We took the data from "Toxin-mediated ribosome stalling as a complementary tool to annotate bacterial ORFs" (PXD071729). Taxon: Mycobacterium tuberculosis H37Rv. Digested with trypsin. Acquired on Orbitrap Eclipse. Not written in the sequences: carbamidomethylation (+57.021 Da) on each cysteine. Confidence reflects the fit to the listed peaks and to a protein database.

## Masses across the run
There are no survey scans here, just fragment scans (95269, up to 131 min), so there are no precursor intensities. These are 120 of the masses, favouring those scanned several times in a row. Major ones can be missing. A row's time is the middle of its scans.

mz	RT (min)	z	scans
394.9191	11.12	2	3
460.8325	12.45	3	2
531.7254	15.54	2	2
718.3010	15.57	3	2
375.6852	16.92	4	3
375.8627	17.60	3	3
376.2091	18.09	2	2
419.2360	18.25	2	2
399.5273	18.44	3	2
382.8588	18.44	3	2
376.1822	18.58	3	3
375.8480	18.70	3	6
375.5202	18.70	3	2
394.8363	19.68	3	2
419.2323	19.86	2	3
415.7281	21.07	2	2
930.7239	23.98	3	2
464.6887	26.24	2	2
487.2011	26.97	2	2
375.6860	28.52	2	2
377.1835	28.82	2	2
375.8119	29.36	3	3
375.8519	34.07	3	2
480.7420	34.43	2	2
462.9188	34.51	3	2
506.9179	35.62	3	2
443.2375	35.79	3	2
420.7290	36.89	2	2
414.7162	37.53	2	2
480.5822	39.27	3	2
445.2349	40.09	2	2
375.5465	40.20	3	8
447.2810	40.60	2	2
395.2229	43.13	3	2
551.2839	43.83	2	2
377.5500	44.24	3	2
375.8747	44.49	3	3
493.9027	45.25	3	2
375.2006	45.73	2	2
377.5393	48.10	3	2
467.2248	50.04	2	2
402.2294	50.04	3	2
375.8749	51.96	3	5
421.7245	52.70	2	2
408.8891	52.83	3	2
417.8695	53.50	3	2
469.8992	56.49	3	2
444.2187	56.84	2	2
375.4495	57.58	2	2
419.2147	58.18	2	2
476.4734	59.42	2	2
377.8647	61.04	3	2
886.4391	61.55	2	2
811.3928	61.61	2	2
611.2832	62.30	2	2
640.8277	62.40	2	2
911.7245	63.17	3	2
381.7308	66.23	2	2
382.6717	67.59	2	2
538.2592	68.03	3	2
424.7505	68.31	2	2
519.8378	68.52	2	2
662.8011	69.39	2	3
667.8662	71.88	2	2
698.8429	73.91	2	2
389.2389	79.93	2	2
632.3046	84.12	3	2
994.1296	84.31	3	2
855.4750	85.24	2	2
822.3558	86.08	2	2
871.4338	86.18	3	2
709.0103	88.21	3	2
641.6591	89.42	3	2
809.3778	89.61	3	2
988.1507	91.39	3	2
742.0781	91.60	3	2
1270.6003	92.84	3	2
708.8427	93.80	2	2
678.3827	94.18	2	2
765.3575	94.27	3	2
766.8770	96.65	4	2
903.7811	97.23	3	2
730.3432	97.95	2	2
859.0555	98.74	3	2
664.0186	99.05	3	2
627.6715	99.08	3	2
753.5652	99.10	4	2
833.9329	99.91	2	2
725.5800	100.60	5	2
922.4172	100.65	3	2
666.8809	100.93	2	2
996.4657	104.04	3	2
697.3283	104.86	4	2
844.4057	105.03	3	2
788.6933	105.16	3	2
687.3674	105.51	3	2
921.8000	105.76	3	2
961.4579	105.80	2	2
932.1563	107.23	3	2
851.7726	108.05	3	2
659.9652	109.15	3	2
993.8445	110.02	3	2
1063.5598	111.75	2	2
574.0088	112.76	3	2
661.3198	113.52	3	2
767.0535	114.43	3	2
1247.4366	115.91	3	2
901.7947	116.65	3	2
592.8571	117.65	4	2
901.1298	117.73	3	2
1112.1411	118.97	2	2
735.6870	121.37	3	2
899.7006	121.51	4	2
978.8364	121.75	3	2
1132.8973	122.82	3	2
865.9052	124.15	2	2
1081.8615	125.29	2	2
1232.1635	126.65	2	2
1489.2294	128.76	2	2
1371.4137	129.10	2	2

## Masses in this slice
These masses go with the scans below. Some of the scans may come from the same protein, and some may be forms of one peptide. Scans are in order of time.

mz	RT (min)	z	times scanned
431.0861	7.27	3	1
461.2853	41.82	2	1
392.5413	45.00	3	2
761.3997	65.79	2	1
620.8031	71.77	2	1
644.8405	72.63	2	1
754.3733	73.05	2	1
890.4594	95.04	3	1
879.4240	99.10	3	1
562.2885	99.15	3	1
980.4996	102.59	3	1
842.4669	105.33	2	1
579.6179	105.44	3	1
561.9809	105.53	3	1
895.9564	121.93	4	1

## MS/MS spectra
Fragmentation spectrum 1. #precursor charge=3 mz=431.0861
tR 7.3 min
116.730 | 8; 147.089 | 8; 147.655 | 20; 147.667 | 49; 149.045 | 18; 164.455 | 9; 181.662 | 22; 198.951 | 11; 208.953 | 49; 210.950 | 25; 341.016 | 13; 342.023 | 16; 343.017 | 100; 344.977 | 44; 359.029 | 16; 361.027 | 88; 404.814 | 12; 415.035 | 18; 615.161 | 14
Fragment matches: none made
Possible peptides: no reliable match

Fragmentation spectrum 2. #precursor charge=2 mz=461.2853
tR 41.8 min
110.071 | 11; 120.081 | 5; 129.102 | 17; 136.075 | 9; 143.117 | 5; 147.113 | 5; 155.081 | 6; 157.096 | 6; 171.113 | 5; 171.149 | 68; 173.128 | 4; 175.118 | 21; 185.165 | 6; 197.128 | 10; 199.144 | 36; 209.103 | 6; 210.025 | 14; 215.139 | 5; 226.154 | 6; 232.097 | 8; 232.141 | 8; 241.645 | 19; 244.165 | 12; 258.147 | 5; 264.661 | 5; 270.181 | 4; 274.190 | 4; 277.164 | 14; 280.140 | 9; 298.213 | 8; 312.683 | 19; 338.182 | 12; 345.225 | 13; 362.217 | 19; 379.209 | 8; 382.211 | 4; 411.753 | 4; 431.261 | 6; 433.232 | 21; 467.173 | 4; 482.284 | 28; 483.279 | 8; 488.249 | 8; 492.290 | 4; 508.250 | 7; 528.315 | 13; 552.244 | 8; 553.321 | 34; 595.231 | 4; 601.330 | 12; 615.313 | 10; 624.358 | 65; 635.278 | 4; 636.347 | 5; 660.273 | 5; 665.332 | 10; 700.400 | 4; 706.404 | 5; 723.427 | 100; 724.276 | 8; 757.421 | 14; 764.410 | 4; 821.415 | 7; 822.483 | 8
Fragment matches:
175.118 y1 +R
232.141 y2 +G
345.225 y3 +L
482.284 y4 +H
241.645 y4^2
553.321 y5 +A
277.164 y5^2
624.358 y6 +A
312.683 y6^2
723.427 y7 +V
362.217 y7^2
411.753 y8^2 +V
199.144 b2 +VV
298.213 b3 +V
706.404 y7-NH3
171.149 a2
143.117 internal VA-CO
171.113 internal VA
209.103 internal AH
270.181 internal VVA
280.140 internal AAH
379.209 internal VAAH
110.071 imm(H)
Possible peptides:
  VVVAAHLGR (99%)

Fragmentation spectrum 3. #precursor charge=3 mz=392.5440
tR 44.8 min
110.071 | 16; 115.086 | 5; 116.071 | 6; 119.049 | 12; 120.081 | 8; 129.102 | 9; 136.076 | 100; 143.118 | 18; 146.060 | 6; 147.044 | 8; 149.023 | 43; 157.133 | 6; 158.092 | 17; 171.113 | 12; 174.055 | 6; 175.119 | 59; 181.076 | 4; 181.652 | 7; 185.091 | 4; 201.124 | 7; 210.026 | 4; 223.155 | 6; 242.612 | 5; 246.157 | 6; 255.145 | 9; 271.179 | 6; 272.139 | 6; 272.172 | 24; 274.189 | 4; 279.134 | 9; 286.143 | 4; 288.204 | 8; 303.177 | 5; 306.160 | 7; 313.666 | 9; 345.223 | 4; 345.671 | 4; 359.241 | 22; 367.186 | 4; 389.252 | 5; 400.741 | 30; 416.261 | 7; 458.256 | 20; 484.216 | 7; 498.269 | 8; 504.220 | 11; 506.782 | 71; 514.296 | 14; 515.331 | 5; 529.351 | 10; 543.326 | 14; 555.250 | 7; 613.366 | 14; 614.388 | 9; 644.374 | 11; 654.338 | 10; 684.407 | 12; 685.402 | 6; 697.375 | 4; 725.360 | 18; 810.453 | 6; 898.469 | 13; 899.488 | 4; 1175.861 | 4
Fragment matches:
175.119 y1 +R
288.204 y2 +L
359.241 y3 +A
529.351 y5 +AV
644.374 y6 +D
400.741 y7^2 +R
458.256 y8^2 +D
506.782 y9^2 +P
158.092 y1-NH3
271.179 y2-NH3
898.469 y8-NH3
498.269 y9-NH3^2
143.118 internal AV-CO
171.113 internal AV
286.143 internal DAV
484.216 internal PDRD
555.250 internal PDRDA
136.076 imm(Y)
Possible peptides:
  YPDRDAVALR (99%)

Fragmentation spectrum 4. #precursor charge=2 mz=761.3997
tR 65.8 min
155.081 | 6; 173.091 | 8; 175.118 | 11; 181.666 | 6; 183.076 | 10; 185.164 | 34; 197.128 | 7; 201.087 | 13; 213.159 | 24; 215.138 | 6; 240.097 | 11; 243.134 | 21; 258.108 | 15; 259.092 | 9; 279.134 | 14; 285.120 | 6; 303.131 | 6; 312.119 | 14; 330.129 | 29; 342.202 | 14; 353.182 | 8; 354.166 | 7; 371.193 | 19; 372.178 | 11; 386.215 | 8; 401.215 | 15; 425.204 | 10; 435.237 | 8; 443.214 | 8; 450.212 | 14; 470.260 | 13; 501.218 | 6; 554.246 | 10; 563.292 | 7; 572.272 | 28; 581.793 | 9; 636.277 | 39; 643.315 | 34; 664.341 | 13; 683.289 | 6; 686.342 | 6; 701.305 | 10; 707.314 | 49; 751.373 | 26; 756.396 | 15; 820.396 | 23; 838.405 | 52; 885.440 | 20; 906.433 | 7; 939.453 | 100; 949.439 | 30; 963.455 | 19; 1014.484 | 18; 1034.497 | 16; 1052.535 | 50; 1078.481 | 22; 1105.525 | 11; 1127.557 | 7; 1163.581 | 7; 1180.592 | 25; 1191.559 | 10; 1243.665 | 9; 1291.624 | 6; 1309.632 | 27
Fragment matches:
279.134 y2 +PY
435.237 y3 +R
563.292 y4 +Q
664.341 y5 +T
751.373 y6 +S
838.405 y7 +S
939.453 y8 +T
1052.535 y9 +L
1180.592 y10 +Q
1309.632 y11 +E
213.159 b2 +VL
342.202 b3 +E
470.260 b4 +Q
1243.665 b11
820.396 y7-H2O
581.793 y10-H2O^2
1291.624 y11-H2O
185.164 a2
197.128 internal LT-H2O
215.138 internal LT
240.097 internal EQ-H2O
243.134 internal LE
258.108 internal EQ
353.182 internal LEQ-H2O
371.193 internal LEQ
386.215 internal TQR
Possible peptides:
  VLEQLTSSTQRPY (99%)

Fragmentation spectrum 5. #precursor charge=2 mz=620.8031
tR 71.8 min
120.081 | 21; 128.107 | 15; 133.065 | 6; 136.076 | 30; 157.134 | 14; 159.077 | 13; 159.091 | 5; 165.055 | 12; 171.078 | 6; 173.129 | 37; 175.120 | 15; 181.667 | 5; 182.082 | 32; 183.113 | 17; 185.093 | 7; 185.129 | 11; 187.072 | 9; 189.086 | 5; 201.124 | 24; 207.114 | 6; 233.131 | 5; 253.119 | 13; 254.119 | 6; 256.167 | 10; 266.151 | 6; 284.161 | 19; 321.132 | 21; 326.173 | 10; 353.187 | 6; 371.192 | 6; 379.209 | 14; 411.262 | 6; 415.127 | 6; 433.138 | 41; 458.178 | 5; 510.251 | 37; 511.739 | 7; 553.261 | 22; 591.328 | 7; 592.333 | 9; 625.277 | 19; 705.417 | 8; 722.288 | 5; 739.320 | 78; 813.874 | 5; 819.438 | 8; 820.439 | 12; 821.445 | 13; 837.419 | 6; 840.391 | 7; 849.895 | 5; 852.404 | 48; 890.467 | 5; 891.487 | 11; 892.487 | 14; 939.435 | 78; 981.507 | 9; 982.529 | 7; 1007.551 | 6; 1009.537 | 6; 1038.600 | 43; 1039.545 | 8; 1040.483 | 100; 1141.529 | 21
Fragment matches:
175.120 y1 +R
379.209 y3 +GF
510.251 y4 +M
625.277 y5 +D
739.320 y6 +N
852.404 y7 +L
939.435 y8 +S
1040.483 y9 +T
1141.529 y10 +T
201.124 b2 +VT
722.288 y6-NH3
511.739 y9-H2O^2
183.113 b2-H2O
284.161 b3-H2O
371.192 b4-H2O
173.129 a2
171.078 internal TS-H2O
189.086 internal TS
120.081 imm(F)
Possible peptides:
  VTTSLNDMGFR (99%)

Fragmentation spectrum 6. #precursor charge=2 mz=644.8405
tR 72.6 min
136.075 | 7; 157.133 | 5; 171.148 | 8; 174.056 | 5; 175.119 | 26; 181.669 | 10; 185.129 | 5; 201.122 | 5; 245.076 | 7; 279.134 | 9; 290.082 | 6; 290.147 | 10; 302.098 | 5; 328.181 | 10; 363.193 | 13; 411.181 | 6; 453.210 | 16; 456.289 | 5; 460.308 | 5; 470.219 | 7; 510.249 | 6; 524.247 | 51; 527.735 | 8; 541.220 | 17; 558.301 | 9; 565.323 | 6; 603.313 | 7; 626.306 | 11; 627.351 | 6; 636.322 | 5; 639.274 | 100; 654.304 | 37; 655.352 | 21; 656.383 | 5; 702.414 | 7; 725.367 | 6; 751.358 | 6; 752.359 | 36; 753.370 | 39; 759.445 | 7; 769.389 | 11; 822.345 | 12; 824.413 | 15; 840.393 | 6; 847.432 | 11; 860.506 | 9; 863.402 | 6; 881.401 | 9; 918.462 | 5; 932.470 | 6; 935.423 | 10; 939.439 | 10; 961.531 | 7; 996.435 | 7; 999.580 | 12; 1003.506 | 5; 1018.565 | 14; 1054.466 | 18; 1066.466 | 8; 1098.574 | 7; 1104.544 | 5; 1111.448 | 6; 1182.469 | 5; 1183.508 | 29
Fragment matches:
175.119 y1 +R
290.147 y2 +D
603.313 y5 +AEL
932.470 y8 +TDL
1003.506 y9 +A
1104.544 y10 +T
185.129 b2 +LA
157.133 a2
636.322 prec-NH3^2
Possible peptides:
  LATATDLAELDR (90%)
Probably mixed in: SGVCHIVADDELDAYDR (3+), giving y3 453.210, y4 524.247, b5 541.220, y5 639.274, b6 654.304, y6 752.359, b7 753.370, b8 824.413, y7 881.401, b9 939.439, y8 996.435, b10 1054.466, y9 1111.448, b11 1183.508

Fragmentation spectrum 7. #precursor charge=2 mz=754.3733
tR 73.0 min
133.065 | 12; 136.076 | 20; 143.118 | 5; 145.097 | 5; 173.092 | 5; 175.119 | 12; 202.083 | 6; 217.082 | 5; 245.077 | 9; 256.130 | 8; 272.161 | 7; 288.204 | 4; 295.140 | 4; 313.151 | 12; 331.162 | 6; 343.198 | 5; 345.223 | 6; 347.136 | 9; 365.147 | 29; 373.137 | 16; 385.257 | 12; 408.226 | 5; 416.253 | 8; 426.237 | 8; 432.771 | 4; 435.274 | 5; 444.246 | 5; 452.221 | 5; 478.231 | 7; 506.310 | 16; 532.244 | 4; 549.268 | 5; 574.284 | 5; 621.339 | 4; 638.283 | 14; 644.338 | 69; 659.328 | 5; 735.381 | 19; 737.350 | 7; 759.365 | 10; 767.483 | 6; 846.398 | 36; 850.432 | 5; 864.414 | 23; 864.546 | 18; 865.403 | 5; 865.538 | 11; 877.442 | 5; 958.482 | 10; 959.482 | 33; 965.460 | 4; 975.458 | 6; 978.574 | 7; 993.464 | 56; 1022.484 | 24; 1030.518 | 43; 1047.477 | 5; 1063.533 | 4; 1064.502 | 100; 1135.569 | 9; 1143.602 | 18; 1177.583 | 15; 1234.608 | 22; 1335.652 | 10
Fragment matches:
175.119 y1 +R
288.204 y2 +L
435.274 y3 +F
506.310 y4 +A
621.339 y5 +D
735.381 y6 +N
993.464 y8 +EE
1064.502 y9 +A
1177.583 y10 +L
1234.608 y11 +G
1335.652 y12 +T
173.092 b2 +AT
331.162 b4 +TG
444.246 b5 +L
975.458 y8-H2O
1047.477 y9-NH3
659.328 y12-H2O^2
256.130 b3-H2O
313.151 b4-H2O
426.237 b5-H2O
145.097 a2
416.253 a5
272.161 internal TGL
343.198 internal TGLA
373.137 internal EEN
Possible peptides:
  ATTGLAEENDAFLR (99%)

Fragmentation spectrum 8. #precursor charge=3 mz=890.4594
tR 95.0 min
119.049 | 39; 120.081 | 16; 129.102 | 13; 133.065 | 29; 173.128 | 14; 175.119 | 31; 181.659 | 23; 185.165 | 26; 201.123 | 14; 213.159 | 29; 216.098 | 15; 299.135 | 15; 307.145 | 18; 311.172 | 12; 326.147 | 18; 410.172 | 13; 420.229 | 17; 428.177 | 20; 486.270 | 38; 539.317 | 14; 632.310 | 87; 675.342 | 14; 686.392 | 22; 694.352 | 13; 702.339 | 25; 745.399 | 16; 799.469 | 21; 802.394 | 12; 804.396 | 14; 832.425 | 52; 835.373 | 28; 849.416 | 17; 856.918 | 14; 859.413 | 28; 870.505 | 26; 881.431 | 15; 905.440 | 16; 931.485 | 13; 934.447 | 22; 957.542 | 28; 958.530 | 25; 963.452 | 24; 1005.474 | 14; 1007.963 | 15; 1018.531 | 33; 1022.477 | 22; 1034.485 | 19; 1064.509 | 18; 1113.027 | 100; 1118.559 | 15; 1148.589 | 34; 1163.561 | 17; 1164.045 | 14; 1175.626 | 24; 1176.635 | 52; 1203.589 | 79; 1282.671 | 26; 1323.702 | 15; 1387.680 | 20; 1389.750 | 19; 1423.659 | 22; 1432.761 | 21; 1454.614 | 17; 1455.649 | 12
Fragment matches:
307.145 y2 +CK
420.229 y3 +L
632.310 y5 +PD
745.399 y6 +L
832.425 y7 +S
931.485 y8 +V
1018.531 y9 +S
1203.589 y11 +GQ
1387.680 y13 +PS
694.352 y13^2
856.918 y16^2 +PNN
539.317 b5
686.392 b6 +F
799.469 b7 +I
870.505 b8 +A
957.542 b9 +S
1282.671 b12 +PNN
129.102 y1-H2O
299.135 internal SPN
326.147 internal PNN
120.081 imm(F)
Possible peptides:
  KPDVVFIASPNNPSGQSVSLPDLCK (99%)

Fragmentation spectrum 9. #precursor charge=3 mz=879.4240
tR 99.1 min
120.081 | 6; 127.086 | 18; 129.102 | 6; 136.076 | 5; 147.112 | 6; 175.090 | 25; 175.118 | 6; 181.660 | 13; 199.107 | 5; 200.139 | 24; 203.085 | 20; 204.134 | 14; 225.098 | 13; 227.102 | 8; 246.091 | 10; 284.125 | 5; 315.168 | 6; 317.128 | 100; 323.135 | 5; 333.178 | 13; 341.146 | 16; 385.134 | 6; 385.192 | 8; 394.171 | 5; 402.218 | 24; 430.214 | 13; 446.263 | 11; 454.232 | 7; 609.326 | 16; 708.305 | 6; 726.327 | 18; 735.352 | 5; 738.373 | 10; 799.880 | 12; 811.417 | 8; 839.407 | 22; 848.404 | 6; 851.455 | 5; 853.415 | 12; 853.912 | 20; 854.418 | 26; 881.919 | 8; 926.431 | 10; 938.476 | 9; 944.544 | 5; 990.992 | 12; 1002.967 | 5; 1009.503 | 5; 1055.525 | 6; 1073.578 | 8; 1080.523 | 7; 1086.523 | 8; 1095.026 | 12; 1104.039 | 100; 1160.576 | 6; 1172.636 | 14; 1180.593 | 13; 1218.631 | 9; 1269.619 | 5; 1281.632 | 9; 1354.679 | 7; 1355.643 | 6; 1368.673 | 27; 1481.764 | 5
Fragment matches:
147.112 y1 +K
204.134 y2 +G
333.178 y3 +E
446.263 y4 +L
609.326 y5 +Y
738.373 y6 +E
851.455 y7 +L
938.476 y8 +S
1009.503 y9 +A
1180.593 y12 +GGG
1281.632 y13 +T
1368.673 y14 +S
1481.764 y15 +I
853.415 y17^2 +SH
990.992 y20^2 +GAF
1055.525 y21^2 +E
1104.039 y22^2 +P
1160.576 y23^2 +I
203.085 b2 +AM
317.128 b3 +N
430.214 b4 +I
1355.643 b13
129.102 y1-H2O
315.168 y3-H2O
1095.026 y22-H2O^2
175.090 a2
402.218 a4
199.107 internal PE-CO
225.098 internal SH
227.102 internal PE
246.091 internal MN
284.125 internal PEG
454.232 internal NIPE
120.081 imm(F)
136.076 imm(Y)
853.912 y17^2 M+1
854.418 y17^2 M+2
Possible peptides:
  AMNIPEGAFSHISTGGGASLEYLEGK (99%)

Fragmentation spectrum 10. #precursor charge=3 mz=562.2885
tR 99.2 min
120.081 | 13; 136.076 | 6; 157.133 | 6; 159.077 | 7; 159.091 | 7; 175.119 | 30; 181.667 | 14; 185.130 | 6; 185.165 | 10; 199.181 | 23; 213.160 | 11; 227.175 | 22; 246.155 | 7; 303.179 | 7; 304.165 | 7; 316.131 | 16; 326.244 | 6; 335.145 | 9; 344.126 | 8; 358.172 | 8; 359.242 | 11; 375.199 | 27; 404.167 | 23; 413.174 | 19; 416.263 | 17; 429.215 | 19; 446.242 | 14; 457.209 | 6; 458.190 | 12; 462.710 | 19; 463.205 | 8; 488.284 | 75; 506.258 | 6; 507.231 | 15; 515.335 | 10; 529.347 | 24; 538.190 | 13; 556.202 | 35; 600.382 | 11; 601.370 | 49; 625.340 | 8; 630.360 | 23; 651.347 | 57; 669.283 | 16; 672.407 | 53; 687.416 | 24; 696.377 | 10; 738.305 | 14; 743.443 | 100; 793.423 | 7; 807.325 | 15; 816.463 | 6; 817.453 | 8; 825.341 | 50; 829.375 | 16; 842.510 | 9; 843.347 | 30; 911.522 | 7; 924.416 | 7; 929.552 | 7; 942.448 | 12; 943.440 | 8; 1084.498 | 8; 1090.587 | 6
Fragment matches:
175.119 y1 +R
304.165 y2 +E
375.199 y3 +A
488.284 y4 +I
601.370 y5 +L
672.407 y6 +A
743.443 y7 +A
842.510 y8 +V
929.552 y9 +S
556.202 b5
669.283 b6 +L
335.145 b6^2
843.347 b8 +SS
507.231 b10^2 +VA
1084.498 b11 +A
358.172 y3-NH3
911.522 y9-H2O
538.190 b5-H2O
738.305 b7-H2O
825.341 b8-H2O
413.174 b8-H2O^2
924.416 b9-H2O
462.710 b9-H2O^2
157.133 internal AL-CO
185.130 internal AL
Possible peptides:
  HSDDTLSSVAALIAER (99%)
Probably mixed in: LLLPSASDAESALLQR (3+), giving b2 227.175, y2 303.179, y3 416.263, y4 529.347, y5 600.382, y6 687.416, y7 816.463

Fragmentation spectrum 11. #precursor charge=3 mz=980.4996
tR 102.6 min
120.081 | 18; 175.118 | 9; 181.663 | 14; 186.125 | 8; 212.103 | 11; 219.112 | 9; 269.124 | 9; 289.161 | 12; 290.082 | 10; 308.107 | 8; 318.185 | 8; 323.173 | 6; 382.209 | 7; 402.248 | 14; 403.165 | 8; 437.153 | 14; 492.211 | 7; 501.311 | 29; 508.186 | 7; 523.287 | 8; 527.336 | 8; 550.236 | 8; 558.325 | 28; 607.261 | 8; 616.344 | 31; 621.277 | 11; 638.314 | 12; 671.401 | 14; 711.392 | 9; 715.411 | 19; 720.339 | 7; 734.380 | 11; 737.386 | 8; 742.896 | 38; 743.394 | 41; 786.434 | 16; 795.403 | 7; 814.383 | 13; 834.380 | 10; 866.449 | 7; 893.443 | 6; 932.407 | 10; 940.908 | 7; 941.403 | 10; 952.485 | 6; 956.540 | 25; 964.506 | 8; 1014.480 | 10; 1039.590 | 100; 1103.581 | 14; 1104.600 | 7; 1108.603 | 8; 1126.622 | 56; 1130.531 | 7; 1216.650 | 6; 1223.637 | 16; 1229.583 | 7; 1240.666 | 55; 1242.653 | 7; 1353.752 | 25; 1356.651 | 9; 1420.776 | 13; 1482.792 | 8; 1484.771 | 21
Fragment matches:
501.311 y5
558.325 y6 +G
671.401 y7 +I
786.434 y8 +D
956.540 y10 +GL
1103.581 y11 +M(ox)
1216.650 y12 +L
1484.771 y15 +PNG
742.896 y15^2
219.112 b2 +FA
492.211 b5 +ADS
814.383 b8 +PPQ
1014.480 b10 +TV
1356.651 b14
1420.776 y15-CH4SO
734.380 y15-NH3^2
212.103 internal GPG
269.124 internal PNG
323.173 internal PPQ
382.209 internal AVPN
523.287 internal PPQTV
638.314 internal PPQTVD
120.081 imm(F)
743.394 y15^2 M+1
Possible peptides:
  FAADSPPQTVDVGAVPNGLM(ox)GLDIGPGSIK (90%)

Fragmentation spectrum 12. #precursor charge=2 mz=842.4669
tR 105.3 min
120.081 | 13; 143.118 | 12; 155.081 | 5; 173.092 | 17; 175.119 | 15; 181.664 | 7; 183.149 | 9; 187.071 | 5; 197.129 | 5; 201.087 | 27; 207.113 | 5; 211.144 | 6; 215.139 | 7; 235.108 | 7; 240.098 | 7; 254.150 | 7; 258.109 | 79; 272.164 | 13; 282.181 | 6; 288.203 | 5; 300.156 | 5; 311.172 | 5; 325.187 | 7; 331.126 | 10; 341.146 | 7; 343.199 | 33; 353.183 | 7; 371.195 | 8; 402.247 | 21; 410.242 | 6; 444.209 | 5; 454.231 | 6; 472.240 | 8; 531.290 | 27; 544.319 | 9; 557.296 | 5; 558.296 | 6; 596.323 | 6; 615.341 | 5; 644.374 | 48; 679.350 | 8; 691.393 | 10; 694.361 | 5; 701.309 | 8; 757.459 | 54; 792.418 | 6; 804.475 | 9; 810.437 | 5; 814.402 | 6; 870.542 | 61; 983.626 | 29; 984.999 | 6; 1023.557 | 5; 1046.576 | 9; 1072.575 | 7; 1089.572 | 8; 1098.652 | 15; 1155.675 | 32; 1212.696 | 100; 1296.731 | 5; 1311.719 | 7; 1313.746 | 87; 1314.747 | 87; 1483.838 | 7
Fragment matches:
175.119 y1 +R
288.203 y2 +I
402.247 y3 +N
531.290 y4 +E
644.374 y5 +L
757.459 y6 +L
870.542 y7 +L
983.626 y8 +I
1098.652 y9 +D
1155.675 y10 +G
1212.696 y11 +G
1313.746 y12 +T
1483.838 y14 +GL
201.087 b2 +AE
258.109 b3 +G
371.195 b4 +L
472.240 b5 +T
701.309 b8 +GGD
814.402 b9 +I
240.098 b3-H2O
353.183 b4-H2O
454.231 b5-H2O
173.092 a2
343.199 a4
187.071 internal EG
197.129 internal LT-H2O
215.139 internal LT
300.156 internal EGL
331.126 internal TGGD
1314.747 y12 M+1
Possible peptides:
  AEGLTGGDILLLENIR (99%)

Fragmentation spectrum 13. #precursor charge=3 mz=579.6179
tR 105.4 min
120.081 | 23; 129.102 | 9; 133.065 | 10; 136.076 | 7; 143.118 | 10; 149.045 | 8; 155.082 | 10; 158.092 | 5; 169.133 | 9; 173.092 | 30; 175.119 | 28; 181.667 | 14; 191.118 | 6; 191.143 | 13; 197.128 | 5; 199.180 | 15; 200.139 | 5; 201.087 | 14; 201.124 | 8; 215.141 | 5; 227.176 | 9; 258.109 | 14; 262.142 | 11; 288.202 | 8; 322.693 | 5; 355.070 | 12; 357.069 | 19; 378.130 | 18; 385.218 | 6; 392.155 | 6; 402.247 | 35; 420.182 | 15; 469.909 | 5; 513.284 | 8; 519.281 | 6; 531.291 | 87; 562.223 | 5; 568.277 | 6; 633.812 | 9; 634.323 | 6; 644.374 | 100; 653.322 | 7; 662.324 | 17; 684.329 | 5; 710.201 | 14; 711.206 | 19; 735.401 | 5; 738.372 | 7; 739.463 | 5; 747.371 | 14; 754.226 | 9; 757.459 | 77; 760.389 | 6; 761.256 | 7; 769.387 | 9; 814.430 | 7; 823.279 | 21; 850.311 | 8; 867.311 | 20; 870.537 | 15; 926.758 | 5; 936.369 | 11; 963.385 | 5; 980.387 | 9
Against scan 12, the neutral mass is about 52.91 Da heavier. Shared peaks include scan 12's b3, y1, y2, y3, y4, y5, y6 and y7. Moved by the same mass: that scan's b8 to 754.226, b9 to 867.311.
Fragment matches:
175.119 y1 +R
288.202 y2 +I
402.247 y3 +N
531.291 y4 +E
644.374 y5 +L
322.693 y5^2
757.459 y6 +L
870.537 y7 +L
201.087 b2 +AE
258.109 b3 +G
754.226 b8
867.311 b9 +I
980.387 b10 +L
158.092 y1-NH3
385.218 y3-NH3
513.284 y4-H2O
568.277 b7-H2O
173.092 a2
197.128 internal LT-H2O
199.180 internal IL-CO
215.141 internal LT
227.176 internal IL
Possible peptides:
  AEGLTGGDILLLENIR, carrying an iron(III) ion in place of three protons (+52.911 Da) at an undetermined site (90%)

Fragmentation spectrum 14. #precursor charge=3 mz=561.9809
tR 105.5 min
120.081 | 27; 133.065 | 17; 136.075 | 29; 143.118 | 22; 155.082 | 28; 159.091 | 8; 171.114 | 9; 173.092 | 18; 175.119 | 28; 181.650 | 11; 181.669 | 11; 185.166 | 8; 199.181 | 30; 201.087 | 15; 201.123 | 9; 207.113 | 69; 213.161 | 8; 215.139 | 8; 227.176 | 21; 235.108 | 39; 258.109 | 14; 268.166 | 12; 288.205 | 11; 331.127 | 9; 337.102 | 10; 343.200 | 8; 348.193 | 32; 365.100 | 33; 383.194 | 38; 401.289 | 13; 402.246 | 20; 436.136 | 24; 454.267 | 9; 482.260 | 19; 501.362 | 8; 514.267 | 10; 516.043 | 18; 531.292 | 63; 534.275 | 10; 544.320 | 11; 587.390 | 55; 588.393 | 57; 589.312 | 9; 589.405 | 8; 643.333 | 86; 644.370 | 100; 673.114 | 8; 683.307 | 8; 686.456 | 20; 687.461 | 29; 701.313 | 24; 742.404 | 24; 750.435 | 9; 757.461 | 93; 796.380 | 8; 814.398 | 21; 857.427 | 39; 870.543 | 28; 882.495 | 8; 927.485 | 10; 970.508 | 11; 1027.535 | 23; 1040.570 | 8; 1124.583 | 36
Same neutral mass as scan 12, at another charge and at about the same time. Shared peaks include scan 12's b9, y1, y2, y3, y4, y5, y6 and y7.
Fragment matches:
175.119 y1 +R
288.205 y2 +I
402.246 y3 +N
531.292 y4 +E
644.370 y5 +L
757.461 y6 +L
870.543 y7 +L
201.087 b2 +AE
258.109 b3 +G
701.313 b8
814.398 b9 +I
927.485 b10 +L
1040.570 b11 +L
514.267 y4-NH3
683.307 b8-H2O
796.380 b9-H2O
173.092 a2
331.127 internal TGGD
Possible peptides:
  AEGLTGGDILLLENIR (99%)

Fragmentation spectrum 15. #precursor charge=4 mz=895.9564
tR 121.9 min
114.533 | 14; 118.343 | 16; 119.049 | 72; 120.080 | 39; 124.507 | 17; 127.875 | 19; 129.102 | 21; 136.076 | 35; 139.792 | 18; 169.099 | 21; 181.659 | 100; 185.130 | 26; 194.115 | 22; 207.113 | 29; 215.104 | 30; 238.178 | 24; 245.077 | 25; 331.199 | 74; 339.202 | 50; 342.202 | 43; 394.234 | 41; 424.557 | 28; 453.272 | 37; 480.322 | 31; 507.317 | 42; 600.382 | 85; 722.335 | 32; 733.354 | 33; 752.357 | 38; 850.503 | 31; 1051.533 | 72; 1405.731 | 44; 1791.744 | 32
Fragment matches:
331.199 y3 +PSK
752.357 y6 +EEY
1051.533 y9 +SLV
1405.731 y13
342.202 b3 +LLD
850.503 b9
129.102 y1-H2O
339.202 internal APGI
120.080 imm(F)
136.076 imm(Y)
Possible peptides:
  LLDVAPGIAIVDEAYGEFSSQPSAVSLVEEYPSK (60%)
  anything else (40%)

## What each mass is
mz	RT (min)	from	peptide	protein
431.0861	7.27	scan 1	unassigned	-
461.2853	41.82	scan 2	VVVAAHLGR	pgk
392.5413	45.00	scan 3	YPDRDAVALR	hisC
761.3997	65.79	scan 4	VLEQLTSSTQRPY	pgk
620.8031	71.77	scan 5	VTTSLNDMGFR	hisC
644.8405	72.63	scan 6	LATATDLAELDR	eccE2
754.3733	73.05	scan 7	ATTGLAEENDAFLR	hisC
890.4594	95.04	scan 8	KPDVVFIASPNNPSGQSVSLPDLCK	hisC
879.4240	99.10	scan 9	AMNIPEGAFSHISTGGGASLEYLEGK	pgk
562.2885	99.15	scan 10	HSDDTLSSVAALIAER	hisC
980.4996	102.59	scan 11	FAADSPPQTVDVGAVPNGLM(ox)GLDIGPGSIK	pgk
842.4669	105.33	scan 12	AEGLTGGDILLLENIR	pgk
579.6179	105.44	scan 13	AEGLTGGDILLLENIR, carrying an iron(III) ion in place of three protons (+52.911 Da) at an undetermined site	pgk
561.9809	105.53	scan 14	AEGLTGGDILLLENIR	pgk
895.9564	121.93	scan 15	LLDVAPGIAIVDEAYGEFSSQPSAVSLVEEYPSK (uncertain)	hisC, if the peptide is right

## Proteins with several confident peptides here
- Scans 2, 4, 9, 11, 12, 13 and 14: 5 peptides of Phosphoglycerate kinase (pgk, P9WID1). These scans cover residues 58-66, 107-122, 188-200, 280-309 and 369-394 of its 412 residues.
- Scans 3, 5, 7, 8 and 10: 5 peptides of Histidinol-phosphate aminotransferase (hisC, P9WML7). These scans cover residues 67-76, 165-189, 277-292, 295-305 and 347-360 of its 380 residues. Scan 15 may belong here too.